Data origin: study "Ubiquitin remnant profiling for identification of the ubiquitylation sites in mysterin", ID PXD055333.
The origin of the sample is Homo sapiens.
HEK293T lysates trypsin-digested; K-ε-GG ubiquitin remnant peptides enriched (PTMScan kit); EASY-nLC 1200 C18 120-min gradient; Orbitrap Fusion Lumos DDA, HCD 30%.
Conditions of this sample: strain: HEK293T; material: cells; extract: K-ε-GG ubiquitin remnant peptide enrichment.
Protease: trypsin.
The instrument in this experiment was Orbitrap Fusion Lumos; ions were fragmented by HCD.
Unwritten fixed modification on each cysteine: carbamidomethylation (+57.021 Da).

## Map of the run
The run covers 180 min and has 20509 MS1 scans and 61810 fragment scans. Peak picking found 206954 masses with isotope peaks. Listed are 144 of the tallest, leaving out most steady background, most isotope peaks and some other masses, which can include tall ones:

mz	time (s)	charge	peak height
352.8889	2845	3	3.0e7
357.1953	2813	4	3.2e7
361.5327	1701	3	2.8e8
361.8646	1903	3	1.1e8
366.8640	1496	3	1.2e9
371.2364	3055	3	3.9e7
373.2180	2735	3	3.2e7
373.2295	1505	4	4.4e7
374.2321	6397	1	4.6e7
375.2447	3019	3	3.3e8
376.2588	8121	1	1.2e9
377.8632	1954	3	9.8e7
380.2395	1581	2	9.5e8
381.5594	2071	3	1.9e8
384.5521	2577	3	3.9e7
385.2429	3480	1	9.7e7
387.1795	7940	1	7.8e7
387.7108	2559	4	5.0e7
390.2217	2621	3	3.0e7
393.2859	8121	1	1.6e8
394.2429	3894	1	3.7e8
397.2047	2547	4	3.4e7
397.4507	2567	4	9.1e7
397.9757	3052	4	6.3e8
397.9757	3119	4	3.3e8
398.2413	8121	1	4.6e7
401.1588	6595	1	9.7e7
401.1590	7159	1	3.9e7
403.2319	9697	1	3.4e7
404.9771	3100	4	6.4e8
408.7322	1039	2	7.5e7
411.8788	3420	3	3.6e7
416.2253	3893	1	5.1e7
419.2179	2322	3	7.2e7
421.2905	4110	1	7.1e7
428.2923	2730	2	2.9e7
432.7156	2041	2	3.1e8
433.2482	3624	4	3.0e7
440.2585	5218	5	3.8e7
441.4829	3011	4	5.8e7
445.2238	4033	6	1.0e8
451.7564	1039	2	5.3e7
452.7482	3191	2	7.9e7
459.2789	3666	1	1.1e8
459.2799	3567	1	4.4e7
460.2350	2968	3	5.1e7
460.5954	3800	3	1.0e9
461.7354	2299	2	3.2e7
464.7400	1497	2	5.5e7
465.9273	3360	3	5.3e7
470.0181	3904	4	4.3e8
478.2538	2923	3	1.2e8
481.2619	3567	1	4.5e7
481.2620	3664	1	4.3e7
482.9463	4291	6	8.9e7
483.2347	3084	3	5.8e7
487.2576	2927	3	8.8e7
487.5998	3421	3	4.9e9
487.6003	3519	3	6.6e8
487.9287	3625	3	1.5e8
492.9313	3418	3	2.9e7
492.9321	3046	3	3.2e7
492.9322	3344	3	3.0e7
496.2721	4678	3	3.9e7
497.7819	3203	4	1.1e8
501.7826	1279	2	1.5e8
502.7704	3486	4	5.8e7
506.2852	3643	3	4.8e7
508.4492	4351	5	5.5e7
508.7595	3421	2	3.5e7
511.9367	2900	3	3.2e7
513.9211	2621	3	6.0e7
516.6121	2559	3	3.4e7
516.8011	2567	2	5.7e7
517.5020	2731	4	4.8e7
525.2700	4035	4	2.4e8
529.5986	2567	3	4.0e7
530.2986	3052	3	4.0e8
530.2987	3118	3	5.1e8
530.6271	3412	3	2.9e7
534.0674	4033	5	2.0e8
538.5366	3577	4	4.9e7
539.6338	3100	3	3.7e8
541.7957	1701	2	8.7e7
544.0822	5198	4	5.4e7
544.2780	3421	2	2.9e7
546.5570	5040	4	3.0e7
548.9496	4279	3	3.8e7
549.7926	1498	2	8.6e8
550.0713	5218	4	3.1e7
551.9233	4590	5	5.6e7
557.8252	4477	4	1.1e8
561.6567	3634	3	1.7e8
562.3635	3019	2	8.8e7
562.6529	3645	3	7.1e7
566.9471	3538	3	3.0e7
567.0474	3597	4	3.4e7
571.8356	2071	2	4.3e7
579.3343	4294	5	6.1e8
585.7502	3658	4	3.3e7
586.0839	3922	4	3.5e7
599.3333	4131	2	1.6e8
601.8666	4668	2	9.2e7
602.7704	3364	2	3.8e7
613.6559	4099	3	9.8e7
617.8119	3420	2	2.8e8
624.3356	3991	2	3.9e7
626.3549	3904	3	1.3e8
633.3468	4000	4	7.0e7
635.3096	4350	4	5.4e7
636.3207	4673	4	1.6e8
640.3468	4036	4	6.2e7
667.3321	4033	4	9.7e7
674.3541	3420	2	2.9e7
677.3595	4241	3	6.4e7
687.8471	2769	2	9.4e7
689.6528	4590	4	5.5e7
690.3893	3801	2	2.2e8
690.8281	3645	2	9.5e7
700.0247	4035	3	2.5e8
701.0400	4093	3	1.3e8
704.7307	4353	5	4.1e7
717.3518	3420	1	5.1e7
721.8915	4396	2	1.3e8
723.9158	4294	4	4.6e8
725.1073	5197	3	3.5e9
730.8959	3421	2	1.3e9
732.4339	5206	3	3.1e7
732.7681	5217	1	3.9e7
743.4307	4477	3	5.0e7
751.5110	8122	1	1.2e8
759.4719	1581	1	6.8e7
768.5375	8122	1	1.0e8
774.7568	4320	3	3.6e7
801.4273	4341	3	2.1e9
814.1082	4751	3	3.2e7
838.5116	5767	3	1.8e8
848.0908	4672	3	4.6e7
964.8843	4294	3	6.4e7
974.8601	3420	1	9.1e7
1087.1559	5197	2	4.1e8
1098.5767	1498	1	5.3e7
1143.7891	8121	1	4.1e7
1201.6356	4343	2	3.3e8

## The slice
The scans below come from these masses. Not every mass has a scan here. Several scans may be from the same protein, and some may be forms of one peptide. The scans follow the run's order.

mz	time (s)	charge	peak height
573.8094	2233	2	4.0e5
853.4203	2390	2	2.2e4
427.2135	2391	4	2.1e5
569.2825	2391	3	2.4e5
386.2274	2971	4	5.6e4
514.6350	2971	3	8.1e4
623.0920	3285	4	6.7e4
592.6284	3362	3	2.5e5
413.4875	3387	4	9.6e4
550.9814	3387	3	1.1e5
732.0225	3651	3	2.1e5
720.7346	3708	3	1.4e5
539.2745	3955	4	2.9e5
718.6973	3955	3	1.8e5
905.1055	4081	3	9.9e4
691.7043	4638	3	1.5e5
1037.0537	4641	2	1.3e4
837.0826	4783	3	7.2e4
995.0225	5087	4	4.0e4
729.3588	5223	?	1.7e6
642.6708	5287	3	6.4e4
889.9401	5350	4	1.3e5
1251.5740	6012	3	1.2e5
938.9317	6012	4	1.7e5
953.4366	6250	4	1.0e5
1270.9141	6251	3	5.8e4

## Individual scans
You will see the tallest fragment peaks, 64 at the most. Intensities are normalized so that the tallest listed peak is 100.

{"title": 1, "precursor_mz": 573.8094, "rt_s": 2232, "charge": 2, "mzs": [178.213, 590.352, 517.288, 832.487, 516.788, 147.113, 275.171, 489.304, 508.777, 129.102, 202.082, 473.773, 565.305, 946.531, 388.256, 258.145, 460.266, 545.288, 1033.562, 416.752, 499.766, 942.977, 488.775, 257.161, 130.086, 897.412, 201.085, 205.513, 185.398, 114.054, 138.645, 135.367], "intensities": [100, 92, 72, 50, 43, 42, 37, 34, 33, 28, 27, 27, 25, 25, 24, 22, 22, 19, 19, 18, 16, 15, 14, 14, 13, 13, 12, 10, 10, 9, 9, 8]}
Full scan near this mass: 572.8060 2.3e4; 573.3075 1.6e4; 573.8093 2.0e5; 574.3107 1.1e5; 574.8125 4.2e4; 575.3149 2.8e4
Matched peaks: 147.113 = y1 | 275.171 = y2 | 388.256 = y3 | 489.304 = y4 | 590.352 = y5 | 832.487 = y6 | 416.752 = y6++ | 946.531 = y7 | 473.773 = y7++ | 1033.562 = y8 | 517.288 = y8++ | 114.054 = b1 | 201.085 = b2 | 129.102 = y1-H2O | 130.086 = y1-NH3 | 257.161 = y2-H2O | 258.145 = y2-NH3 | 508.777 = y8-NH3++ | 565.305 = precursor-NH3++ | 202.082 = int. SN
First choice: [Acetyl]-ASNK[GG]TTLQK
Est. probability: 99%

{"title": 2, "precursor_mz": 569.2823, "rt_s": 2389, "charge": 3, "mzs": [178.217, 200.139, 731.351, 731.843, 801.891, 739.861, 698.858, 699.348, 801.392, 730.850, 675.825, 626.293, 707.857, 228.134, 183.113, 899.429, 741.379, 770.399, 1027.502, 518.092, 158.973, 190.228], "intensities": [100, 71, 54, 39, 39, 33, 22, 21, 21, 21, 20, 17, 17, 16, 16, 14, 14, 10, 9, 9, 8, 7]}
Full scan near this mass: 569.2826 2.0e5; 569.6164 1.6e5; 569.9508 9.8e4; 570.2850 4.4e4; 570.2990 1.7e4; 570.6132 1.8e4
Matched peaks: 770.399 = y5 | 899.429 = y6 | 1027.502 = y7 | 626.293 = y9++ | 675.825 = y10++ | 739.861 = y11++ | 228.134 = b2 | 707.857 = y11-CH4SO++ | 730.850 = y11-H2O++ | 731.351 = y11-NH3++ | 200.139 = a2
First choice: NIQVSHQEFSK[GG]M[Oxidation]K
Est. probability: 90%
Close rivals: NIQVSHQEFSKM[Oxidation]K[GG] - 5%

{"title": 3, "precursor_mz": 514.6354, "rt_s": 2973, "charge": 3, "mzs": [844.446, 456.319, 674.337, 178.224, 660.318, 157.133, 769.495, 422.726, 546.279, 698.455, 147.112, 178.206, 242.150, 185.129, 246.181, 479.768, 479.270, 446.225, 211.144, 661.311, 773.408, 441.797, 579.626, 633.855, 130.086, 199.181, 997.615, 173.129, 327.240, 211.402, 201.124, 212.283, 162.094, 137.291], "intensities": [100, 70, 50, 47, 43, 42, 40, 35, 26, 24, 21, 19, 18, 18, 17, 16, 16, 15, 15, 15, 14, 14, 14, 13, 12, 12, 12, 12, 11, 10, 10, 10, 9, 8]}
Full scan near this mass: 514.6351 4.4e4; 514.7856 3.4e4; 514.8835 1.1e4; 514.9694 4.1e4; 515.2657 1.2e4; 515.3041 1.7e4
Matched peaks: 147.112 = y1 | 246.181 = y2 | 456.319 = y4 | 698.455 = y5 | 769.495 = y6 | 441.797 = y7++ | 997.615 = y8 | 446.225 = b4 | 660.318 = b6 | 773.408 = b7 | 844.446 = b8 | 422.726 = b8++ | 130.086 = y1-NH3 | 157.133 = int. LA-CO | 185.129 = int. LA | 211.144 = int. PL
First choice: KTSEVDLAK[GG]PLVK
Est. probability: 99%

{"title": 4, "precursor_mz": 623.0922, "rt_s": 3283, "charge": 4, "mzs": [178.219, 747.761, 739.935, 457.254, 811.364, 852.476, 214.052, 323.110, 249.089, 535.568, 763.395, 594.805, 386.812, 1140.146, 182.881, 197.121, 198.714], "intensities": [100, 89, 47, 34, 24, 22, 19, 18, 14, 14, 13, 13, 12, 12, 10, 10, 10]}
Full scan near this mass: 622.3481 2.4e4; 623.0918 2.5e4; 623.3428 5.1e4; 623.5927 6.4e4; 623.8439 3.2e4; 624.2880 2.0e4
Matched peaks: 457.254 = y4 | 739.935 = y14++ | 747.761 = y20+++ | 249.089 = b2
First choice: TM[Oxidation]PPTK[GG]PQPPARPPPPVLPANR
Est. probability: 60%

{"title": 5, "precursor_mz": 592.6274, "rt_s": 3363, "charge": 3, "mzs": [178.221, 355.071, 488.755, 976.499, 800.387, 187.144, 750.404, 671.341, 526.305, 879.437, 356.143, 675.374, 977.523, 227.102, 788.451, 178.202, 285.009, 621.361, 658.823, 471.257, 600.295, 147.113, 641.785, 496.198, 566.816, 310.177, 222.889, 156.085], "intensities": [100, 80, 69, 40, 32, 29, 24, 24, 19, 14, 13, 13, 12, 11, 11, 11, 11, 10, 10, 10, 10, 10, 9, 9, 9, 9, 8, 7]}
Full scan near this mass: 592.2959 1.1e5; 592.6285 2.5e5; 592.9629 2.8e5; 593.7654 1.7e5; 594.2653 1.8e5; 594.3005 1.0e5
Matched peaks: 147.113 = y1 | 621.361 = y5 | 750.404 = y6 | 879.437 = y7 | 976.499 = y8 | 488.755 = y8++ | 471.257 = b3 | 600.295 = b4 | 671.341 = b5 | 800.387 = b6 | 356.143 = int. EPE
First choice: K[GG]VEEAEPEEFVVEK
Est. probability: 99%

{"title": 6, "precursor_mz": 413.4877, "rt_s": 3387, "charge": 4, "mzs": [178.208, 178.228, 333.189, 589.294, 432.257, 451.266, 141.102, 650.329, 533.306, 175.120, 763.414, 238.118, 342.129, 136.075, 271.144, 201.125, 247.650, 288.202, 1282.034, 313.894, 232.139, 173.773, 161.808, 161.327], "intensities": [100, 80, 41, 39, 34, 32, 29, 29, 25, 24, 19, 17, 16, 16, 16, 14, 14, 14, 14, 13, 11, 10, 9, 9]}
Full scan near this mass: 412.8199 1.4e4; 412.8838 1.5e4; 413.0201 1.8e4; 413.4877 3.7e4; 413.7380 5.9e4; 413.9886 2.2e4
Matched peaks: 175.120 = y1 | 333.189 = y3 | 432.257 = y4 | 533.306 = y5 | 650.329 = b6 | 763.414 = b7
First choice: LQHAAELIK[GG]TVASR
Est. probability: 90%

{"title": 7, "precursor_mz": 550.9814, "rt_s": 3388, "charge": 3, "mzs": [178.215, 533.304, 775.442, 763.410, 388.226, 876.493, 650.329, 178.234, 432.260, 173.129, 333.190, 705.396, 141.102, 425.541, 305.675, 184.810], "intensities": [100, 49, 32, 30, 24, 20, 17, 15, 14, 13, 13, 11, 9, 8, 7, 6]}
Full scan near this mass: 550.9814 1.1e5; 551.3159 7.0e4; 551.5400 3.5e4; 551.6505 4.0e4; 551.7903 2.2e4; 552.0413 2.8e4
Same neutral mass as scan 6, in a different charge state and at about the same time. The peaks in common include scan 6's b6, b7, y3, y4 and y5.
Matched peaks: 333.190 = y3 | 432.260 = y4 | 533.304 = y5 | 775.442 = y6 | 388.226 = y6++ | 705.396 = y12++ | 650.329 = b6 | 763.410 = b7 | 876.493 = b8
First choice: LQHAAELIK[GG]TVASR
Est. probability: 99%

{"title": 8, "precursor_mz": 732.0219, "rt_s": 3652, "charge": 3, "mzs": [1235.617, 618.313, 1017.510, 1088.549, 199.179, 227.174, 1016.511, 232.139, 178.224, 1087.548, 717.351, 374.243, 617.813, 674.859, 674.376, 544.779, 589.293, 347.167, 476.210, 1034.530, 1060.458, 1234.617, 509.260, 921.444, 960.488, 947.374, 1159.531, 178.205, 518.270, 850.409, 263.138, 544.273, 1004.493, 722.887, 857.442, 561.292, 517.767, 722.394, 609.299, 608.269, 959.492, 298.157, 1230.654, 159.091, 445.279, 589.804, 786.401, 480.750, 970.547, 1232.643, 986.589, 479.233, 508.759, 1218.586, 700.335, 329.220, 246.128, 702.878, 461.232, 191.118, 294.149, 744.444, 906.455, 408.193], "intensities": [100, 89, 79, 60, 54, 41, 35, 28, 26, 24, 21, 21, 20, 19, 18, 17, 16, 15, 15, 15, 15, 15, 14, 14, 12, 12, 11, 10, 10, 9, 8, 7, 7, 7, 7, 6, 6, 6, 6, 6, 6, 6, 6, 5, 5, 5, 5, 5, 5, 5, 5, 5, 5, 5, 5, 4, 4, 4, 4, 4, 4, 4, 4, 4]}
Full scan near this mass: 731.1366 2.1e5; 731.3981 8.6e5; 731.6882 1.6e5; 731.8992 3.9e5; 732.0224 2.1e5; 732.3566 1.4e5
Matched peaks: 294.149 = y2 | 408.193 = y3 | 479.233 = y4 | 608.269 = y5 | 850.409 = y6 | 921.444 = y7 | 461.232 = y7++ | 1034.530 = y8 | 517.767 = y8++ | 947.374 = b8 | 1060.458 = b9 | 1159.531 = b10 | 544.273 = y5-CH4SO | 1016.511 = y8-H2O | 1017.510 = y8-NH3 | 508.759 = y8-H2O++ | 509.260 = y8-NH3++ | 298.157 = b2-NH3 | 159.091 = Imm-W | 518.270 = y8++ isotope
First choice: WKDSDEADLVLAK[GG]EANM[Oxidation]K isolated at M+1
Est. probability: 99%

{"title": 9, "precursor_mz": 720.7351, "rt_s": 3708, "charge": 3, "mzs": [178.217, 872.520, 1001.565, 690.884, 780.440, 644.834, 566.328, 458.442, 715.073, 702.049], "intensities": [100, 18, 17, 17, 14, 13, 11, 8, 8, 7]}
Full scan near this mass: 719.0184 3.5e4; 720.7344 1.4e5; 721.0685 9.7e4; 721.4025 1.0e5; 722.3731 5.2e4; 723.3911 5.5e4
Matched peaks: 872.520 = y8 | 1001.565 = y9 | 690.884 = y11++ | 780.440 = b8
First choice: AAVGRPLDK[GG]HEGALETLLR
Est. probability: 60%

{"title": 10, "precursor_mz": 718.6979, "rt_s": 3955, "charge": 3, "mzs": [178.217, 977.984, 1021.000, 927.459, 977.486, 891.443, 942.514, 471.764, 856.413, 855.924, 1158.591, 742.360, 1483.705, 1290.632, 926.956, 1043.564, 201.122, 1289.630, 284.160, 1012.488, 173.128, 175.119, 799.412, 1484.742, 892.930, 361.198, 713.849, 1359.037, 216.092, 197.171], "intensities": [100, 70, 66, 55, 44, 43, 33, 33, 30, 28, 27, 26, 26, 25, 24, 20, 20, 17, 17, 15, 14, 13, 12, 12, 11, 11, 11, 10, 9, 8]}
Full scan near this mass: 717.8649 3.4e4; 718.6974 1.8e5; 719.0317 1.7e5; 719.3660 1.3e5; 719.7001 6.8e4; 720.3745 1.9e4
Matched peaks: 175.119 = y1 | 361.198 = y2 | 942.514 = y6 | 471.764 = y6++ | 1043.564 = y7 | 1158.591 = y8 | 1289.630 = y9 | 713.849 = y10++ | 1483.705 = y11 | 742.360 = y11++ | 855.924 = y13++ | 891.443 = y14++ | 926.956 = y15++ | 977.486 = y16++ | 1021.000 = y17++ | 201.122 = b2 | 1012.488 = y17-NH3++ | 284.160 = b3-H2O | 173.128 = a2 | 977.984 = y16++ isotope | 1290.632 = y9 isotope
First choice: LSTAANIGHMDTPK[GG]ELWR
Est. probability: 99%

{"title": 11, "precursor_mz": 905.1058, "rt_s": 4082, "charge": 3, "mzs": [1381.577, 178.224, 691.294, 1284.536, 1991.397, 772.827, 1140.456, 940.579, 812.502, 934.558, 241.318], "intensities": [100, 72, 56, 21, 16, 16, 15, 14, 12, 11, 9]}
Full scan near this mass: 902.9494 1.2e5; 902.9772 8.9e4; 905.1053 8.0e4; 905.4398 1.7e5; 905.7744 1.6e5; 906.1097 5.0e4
Matched peaks: 1140.456 = y9 | 1284.536 = y11 | 1381.577 = y12 | 691.294 = y12++ | 772.827 = y13++ | 812.502 = b6
First choice: PLVK[GG]FIQQTYPSGGEEQAQYCR
Est. probability: 90%

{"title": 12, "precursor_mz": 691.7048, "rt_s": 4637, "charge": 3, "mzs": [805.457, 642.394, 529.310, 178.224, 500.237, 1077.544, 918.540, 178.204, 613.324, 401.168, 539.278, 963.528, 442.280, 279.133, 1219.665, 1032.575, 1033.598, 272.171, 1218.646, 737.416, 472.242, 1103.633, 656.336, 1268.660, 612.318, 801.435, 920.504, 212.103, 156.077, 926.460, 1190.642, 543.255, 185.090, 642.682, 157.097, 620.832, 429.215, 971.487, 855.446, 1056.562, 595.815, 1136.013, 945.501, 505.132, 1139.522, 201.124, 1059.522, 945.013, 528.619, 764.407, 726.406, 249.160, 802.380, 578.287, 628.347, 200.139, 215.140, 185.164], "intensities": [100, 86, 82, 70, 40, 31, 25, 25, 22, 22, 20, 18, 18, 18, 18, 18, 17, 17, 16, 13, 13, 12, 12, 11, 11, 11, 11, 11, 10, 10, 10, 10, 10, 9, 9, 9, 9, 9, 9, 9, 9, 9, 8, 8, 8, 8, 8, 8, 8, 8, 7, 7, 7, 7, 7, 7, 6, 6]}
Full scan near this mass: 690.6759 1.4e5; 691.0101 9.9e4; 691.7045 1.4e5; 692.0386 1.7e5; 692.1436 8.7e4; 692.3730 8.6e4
Matched peaks: 918.540 = y7 | 1032.575 = y8 | 737.416 = y12++ | 801.435 = y13++ | 429.215 = b6++ | 578.287 = b9++ | 963.528 = y15-H2O++
First choice: ERWQRTPSNELYKPLR
Est. probability: 90%

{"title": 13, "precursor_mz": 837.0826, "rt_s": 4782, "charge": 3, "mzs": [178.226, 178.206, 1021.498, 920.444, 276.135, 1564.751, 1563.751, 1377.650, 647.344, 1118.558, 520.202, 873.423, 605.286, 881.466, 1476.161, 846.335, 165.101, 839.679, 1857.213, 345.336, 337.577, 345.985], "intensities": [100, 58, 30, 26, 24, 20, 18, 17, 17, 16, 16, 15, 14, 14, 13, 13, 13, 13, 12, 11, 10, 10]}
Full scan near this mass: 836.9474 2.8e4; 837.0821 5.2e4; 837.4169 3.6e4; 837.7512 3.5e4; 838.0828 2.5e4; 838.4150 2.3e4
Matched peaks: 647.344 = y6 | 920.444 = y9 | 1021.498 = y10 | 1377.650 = y12 | 1563.751 = y13 | 276.135 = b2 | 520.202 = b4 | 165.101 = y3-H2O++ | 873.423 = y15-H2O++ | 1564.751 = y13 isotope
First choice: FQEDIISIWNK[GG]TASDQATTAR
Est. probability: 90%

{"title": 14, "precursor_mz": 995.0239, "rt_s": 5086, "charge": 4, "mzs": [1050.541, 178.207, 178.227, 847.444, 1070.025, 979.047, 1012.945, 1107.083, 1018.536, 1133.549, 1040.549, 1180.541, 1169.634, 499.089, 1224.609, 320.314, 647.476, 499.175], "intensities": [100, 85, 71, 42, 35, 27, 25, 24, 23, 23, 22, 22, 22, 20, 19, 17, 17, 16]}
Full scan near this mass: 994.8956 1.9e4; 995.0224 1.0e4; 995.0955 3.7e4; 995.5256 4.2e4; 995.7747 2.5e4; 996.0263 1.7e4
Matched peaks: 1050.541 = y19++ | 1107.083 = y20++ | 1169.634 = b10 | 847.444 = b15++ | 1018.536 = y19-CH4SO++
First choice: DTIVLLCKPEPELNAAIPSANPAK[GG]TM[Oxidation]QGSEVVNVLK
Est. probability: 40%
Close rivals: DTIVLLCKPEPELNAAIPSANPAKTM[Oxidation]QGSEVVNVLK[GG] - 20%

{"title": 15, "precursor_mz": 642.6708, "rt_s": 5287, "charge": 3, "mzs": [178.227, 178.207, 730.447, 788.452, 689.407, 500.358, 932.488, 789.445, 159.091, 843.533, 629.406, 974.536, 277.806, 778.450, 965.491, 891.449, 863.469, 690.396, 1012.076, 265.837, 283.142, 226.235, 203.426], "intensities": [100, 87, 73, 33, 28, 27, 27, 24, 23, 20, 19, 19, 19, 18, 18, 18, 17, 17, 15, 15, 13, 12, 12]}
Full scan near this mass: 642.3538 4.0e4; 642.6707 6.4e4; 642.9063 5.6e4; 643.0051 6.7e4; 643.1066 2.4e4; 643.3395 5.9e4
Matched peaks: 500.358 = y4 | 629.406 = y5 | 730.447 = y6 | 843.533 = y7
First choice: EGTK[GG]FYNELTEILVR
Est. probability: 90%

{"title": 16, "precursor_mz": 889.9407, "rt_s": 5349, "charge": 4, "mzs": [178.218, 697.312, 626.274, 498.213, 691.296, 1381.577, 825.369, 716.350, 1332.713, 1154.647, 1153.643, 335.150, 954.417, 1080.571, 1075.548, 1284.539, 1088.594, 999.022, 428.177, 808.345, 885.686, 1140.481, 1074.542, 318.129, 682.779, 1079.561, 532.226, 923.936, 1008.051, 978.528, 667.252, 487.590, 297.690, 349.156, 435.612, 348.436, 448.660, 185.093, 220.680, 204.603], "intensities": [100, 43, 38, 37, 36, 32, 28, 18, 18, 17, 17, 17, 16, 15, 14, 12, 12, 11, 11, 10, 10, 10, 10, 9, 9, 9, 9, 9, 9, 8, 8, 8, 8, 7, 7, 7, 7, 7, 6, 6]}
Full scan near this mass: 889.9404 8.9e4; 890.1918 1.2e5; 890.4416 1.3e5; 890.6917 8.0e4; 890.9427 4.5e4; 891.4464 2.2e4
Relative to scan 11, this peptide measures about 843.44 Da heavier. Recurring here: scan 11's y9, y11, y12 and y12++.
Matched peaks: 335.150 = y2 | 498.213 = y3 | 626.274 = y4 | 697.312 = y5 | 349.156 = y5++ | 825.369 = y6 | 954.417 = y7 | 1140.481 = y9 | 1284.539 = y11 | 1381.577 = y12 | 691.296 = y12++ | 318.129 = b3 | 532.226 = b5 | 716.350 = b7 | 1153.643 = b11 | 1088.594 = b18++ | 808.345 = y6-NH3 | 682.779 = y12-NH3++ | 885.686 = precursor-NH3++++ | 185.093 = int. PS | 428.177 = int. PSGGE | 1154.647 = b11 isotope
First choice: TSEVDLAKPLVK[GG]FIQQTYPSGGEEQAQYCR
Est. probability: 75%
Close rivals: TSEVDLAK[GG]PLVKFIQQTYPSGGEEQAQYCR - 10%

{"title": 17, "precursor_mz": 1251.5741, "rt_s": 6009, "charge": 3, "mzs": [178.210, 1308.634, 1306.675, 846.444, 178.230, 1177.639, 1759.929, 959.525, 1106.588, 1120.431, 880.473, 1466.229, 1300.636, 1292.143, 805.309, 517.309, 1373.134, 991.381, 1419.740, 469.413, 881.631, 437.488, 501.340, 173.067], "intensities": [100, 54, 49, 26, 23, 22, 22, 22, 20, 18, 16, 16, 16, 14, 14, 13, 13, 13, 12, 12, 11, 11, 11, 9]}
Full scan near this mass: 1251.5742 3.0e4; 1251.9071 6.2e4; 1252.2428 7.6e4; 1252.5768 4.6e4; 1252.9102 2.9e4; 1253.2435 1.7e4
Matched peaks: 517.309 = y4 | 846.444 = y7 | 959.525 = y8 | 1106.588 = y9 | 1177.639 = y10 | 1306.675 = y11 | 1308.634 = y22++ | 805.309 = b8-NH3 | 991.381 = b9-NH3 | 1120.431 = b10-NH3
First choice: GFTDADNTWEPEENLDCPELIEAFLNSQK[GG]AGK
Est. probability: 85%
Close rivals: GFTDADNTWEPEENLDCPELIEAFLNSQKAGK[GG] - 5%

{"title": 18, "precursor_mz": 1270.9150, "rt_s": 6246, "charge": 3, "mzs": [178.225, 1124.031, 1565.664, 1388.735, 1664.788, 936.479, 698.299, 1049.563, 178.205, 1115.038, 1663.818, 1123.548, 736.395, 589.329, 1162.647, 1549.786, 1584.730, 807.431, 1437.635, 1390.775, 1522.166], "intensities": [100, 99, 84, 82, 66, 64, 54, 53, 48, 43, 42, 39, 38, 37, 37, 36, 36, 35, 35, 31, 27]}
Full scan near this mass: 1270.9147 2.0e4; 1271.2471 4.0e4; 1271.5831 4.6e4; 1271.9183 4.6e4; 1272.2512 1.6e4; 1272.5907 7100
Matched peaks: 589.329 = y5 | 736.395 = y6 | 807.431 = y7 | 936.479 = y8 | 1049.563 = y9 | 1162.647 = y10 | 1388.735 = y12 | 1663.818 = y14 | 1123.548 = y19++ | 1565.664 = b12 | 1115.038 = y19-NH3++ | 1437.635 = y24-NH3++ | 698.299 = int. PEENLD
First choice: WK[GG]GFTDADNTWEPEENLDCPELIEAFLNSQK
Est. probability: 90%

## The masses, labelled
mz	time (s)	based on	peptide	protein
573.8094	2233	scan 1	[Acetyl]-ASNK[GG]TTLQK	CBX3
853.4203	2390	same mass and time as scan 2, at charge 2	NIQVSHQEFSK[GG]M[Oxidation]K (site uncertain)	PDCD6IP
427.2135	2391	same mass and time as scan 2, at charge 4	NIQVSHQEFSK[GG]M[Oxidation]K (site uncertain)	PDCD6IP
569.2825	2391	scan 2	NIQVSHQEFSK[GG]M[Oxidation]K (site uncertain)	PDCD6IP
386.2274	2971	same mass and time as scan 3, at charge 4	KTSEVDLAK[GG]PLVK	PDCD6IP
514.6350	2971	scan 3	KTSEVDLAK[GG]PLVK	PDCD6IP
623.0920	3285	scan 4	TM[Oxidation]PPTK[GG]PQPPARPPPPVLPANR (uncertain)	PDCD6IP, if the peptide is right
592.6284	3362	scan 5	K[GG]VEEAEPEEFVVEK	CBX3
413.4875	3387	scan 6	LQHAAELIK[GG]TVASR	PDCD6IP
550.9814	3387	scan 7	LQHAAELIK[GG]TVASR	PDCD6IP
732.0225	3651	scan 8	WKDSDEADLVLAK[GG]EANM[Oxidation]K isolated at M+1	CBX3
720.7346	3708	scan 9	AAVGRPLDK[GG]HEGALETLLR (uncertain)	PDCD6IP, if the peptide is right
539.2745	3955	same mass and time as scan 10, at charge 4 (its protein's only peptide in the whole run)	LSTAANIGHMDTPK[GG]ELWR	SLC41A1 (rests on one peptide)
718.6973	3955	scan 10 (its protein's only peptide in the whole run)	LSTAANIGHMDTPK[GG]ELWR	SLC41A1 (rests on one peptide)
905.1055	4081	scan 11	PLVK[GG]FIQQTYPSGGEEQAQYCR	PDCD6IP
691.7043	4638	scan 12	ERWQRTPSNELYKPLR	PDCD6IP
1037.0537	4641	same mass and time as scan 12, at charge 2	ERWQRTPSNELYKPLR	PDCD6IP
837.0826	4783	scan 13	FQEDIISIWNK[GG]TASDQATTAR	EIF4E2
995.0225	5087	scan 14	DTIVLLCKPEPELNAAIPSANPAK[GG]TM[Oxidation]QGSEVVNVLK (only a guess)	PDCD6IP, if the peptide is right
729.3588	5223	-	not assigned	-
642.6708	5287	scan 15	EGTK[GG]FYNELTEILVR	PDCD6IP
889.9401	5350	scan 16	TSEVDLAKPLVK[GG]FIQQTYPSGGEEQAQYCR (site uncertain)	PDCD6IP
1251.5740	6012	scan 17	GFTDADNTWEPEENLDCPELIEAFLNSQK[GG]AGK (site uncertain)	CBX3
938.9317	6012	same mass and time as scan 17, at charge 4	GFTDADNTWEPEENLDCPELIEAFLNSQK[GG]AGK (site uncertain)	CBX3
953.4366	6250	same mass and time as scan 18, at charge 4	WK[GG]GFTDADNTWEPEENLDCPELIEAFLNSQK	CBX3
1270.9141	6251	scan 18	WK[GG]GFTDADNTWEPEENLDCPELIEAFLNSQK	CBX3

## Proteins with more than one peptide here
- Scans 1, 5, 8, 17 and 18: 5 peptides of Chromobox protein homolog 3 (CBX3, Q13185). These scans cover residues 2-10, 21-34, 51-84 and 142-159 of its 183 residues.
- Scans 2, 3, 6, 7, 11, 12, 15 and 16: 7 peptides of Programmed cell death 6-interacting protein (PDCD6IP, Q8WUM4). These scans cover residues 11-41, 277-290, 474-489, 628-640 and 672-686 of its 868 residues. Scans 4, 9 and 14 may belong here too.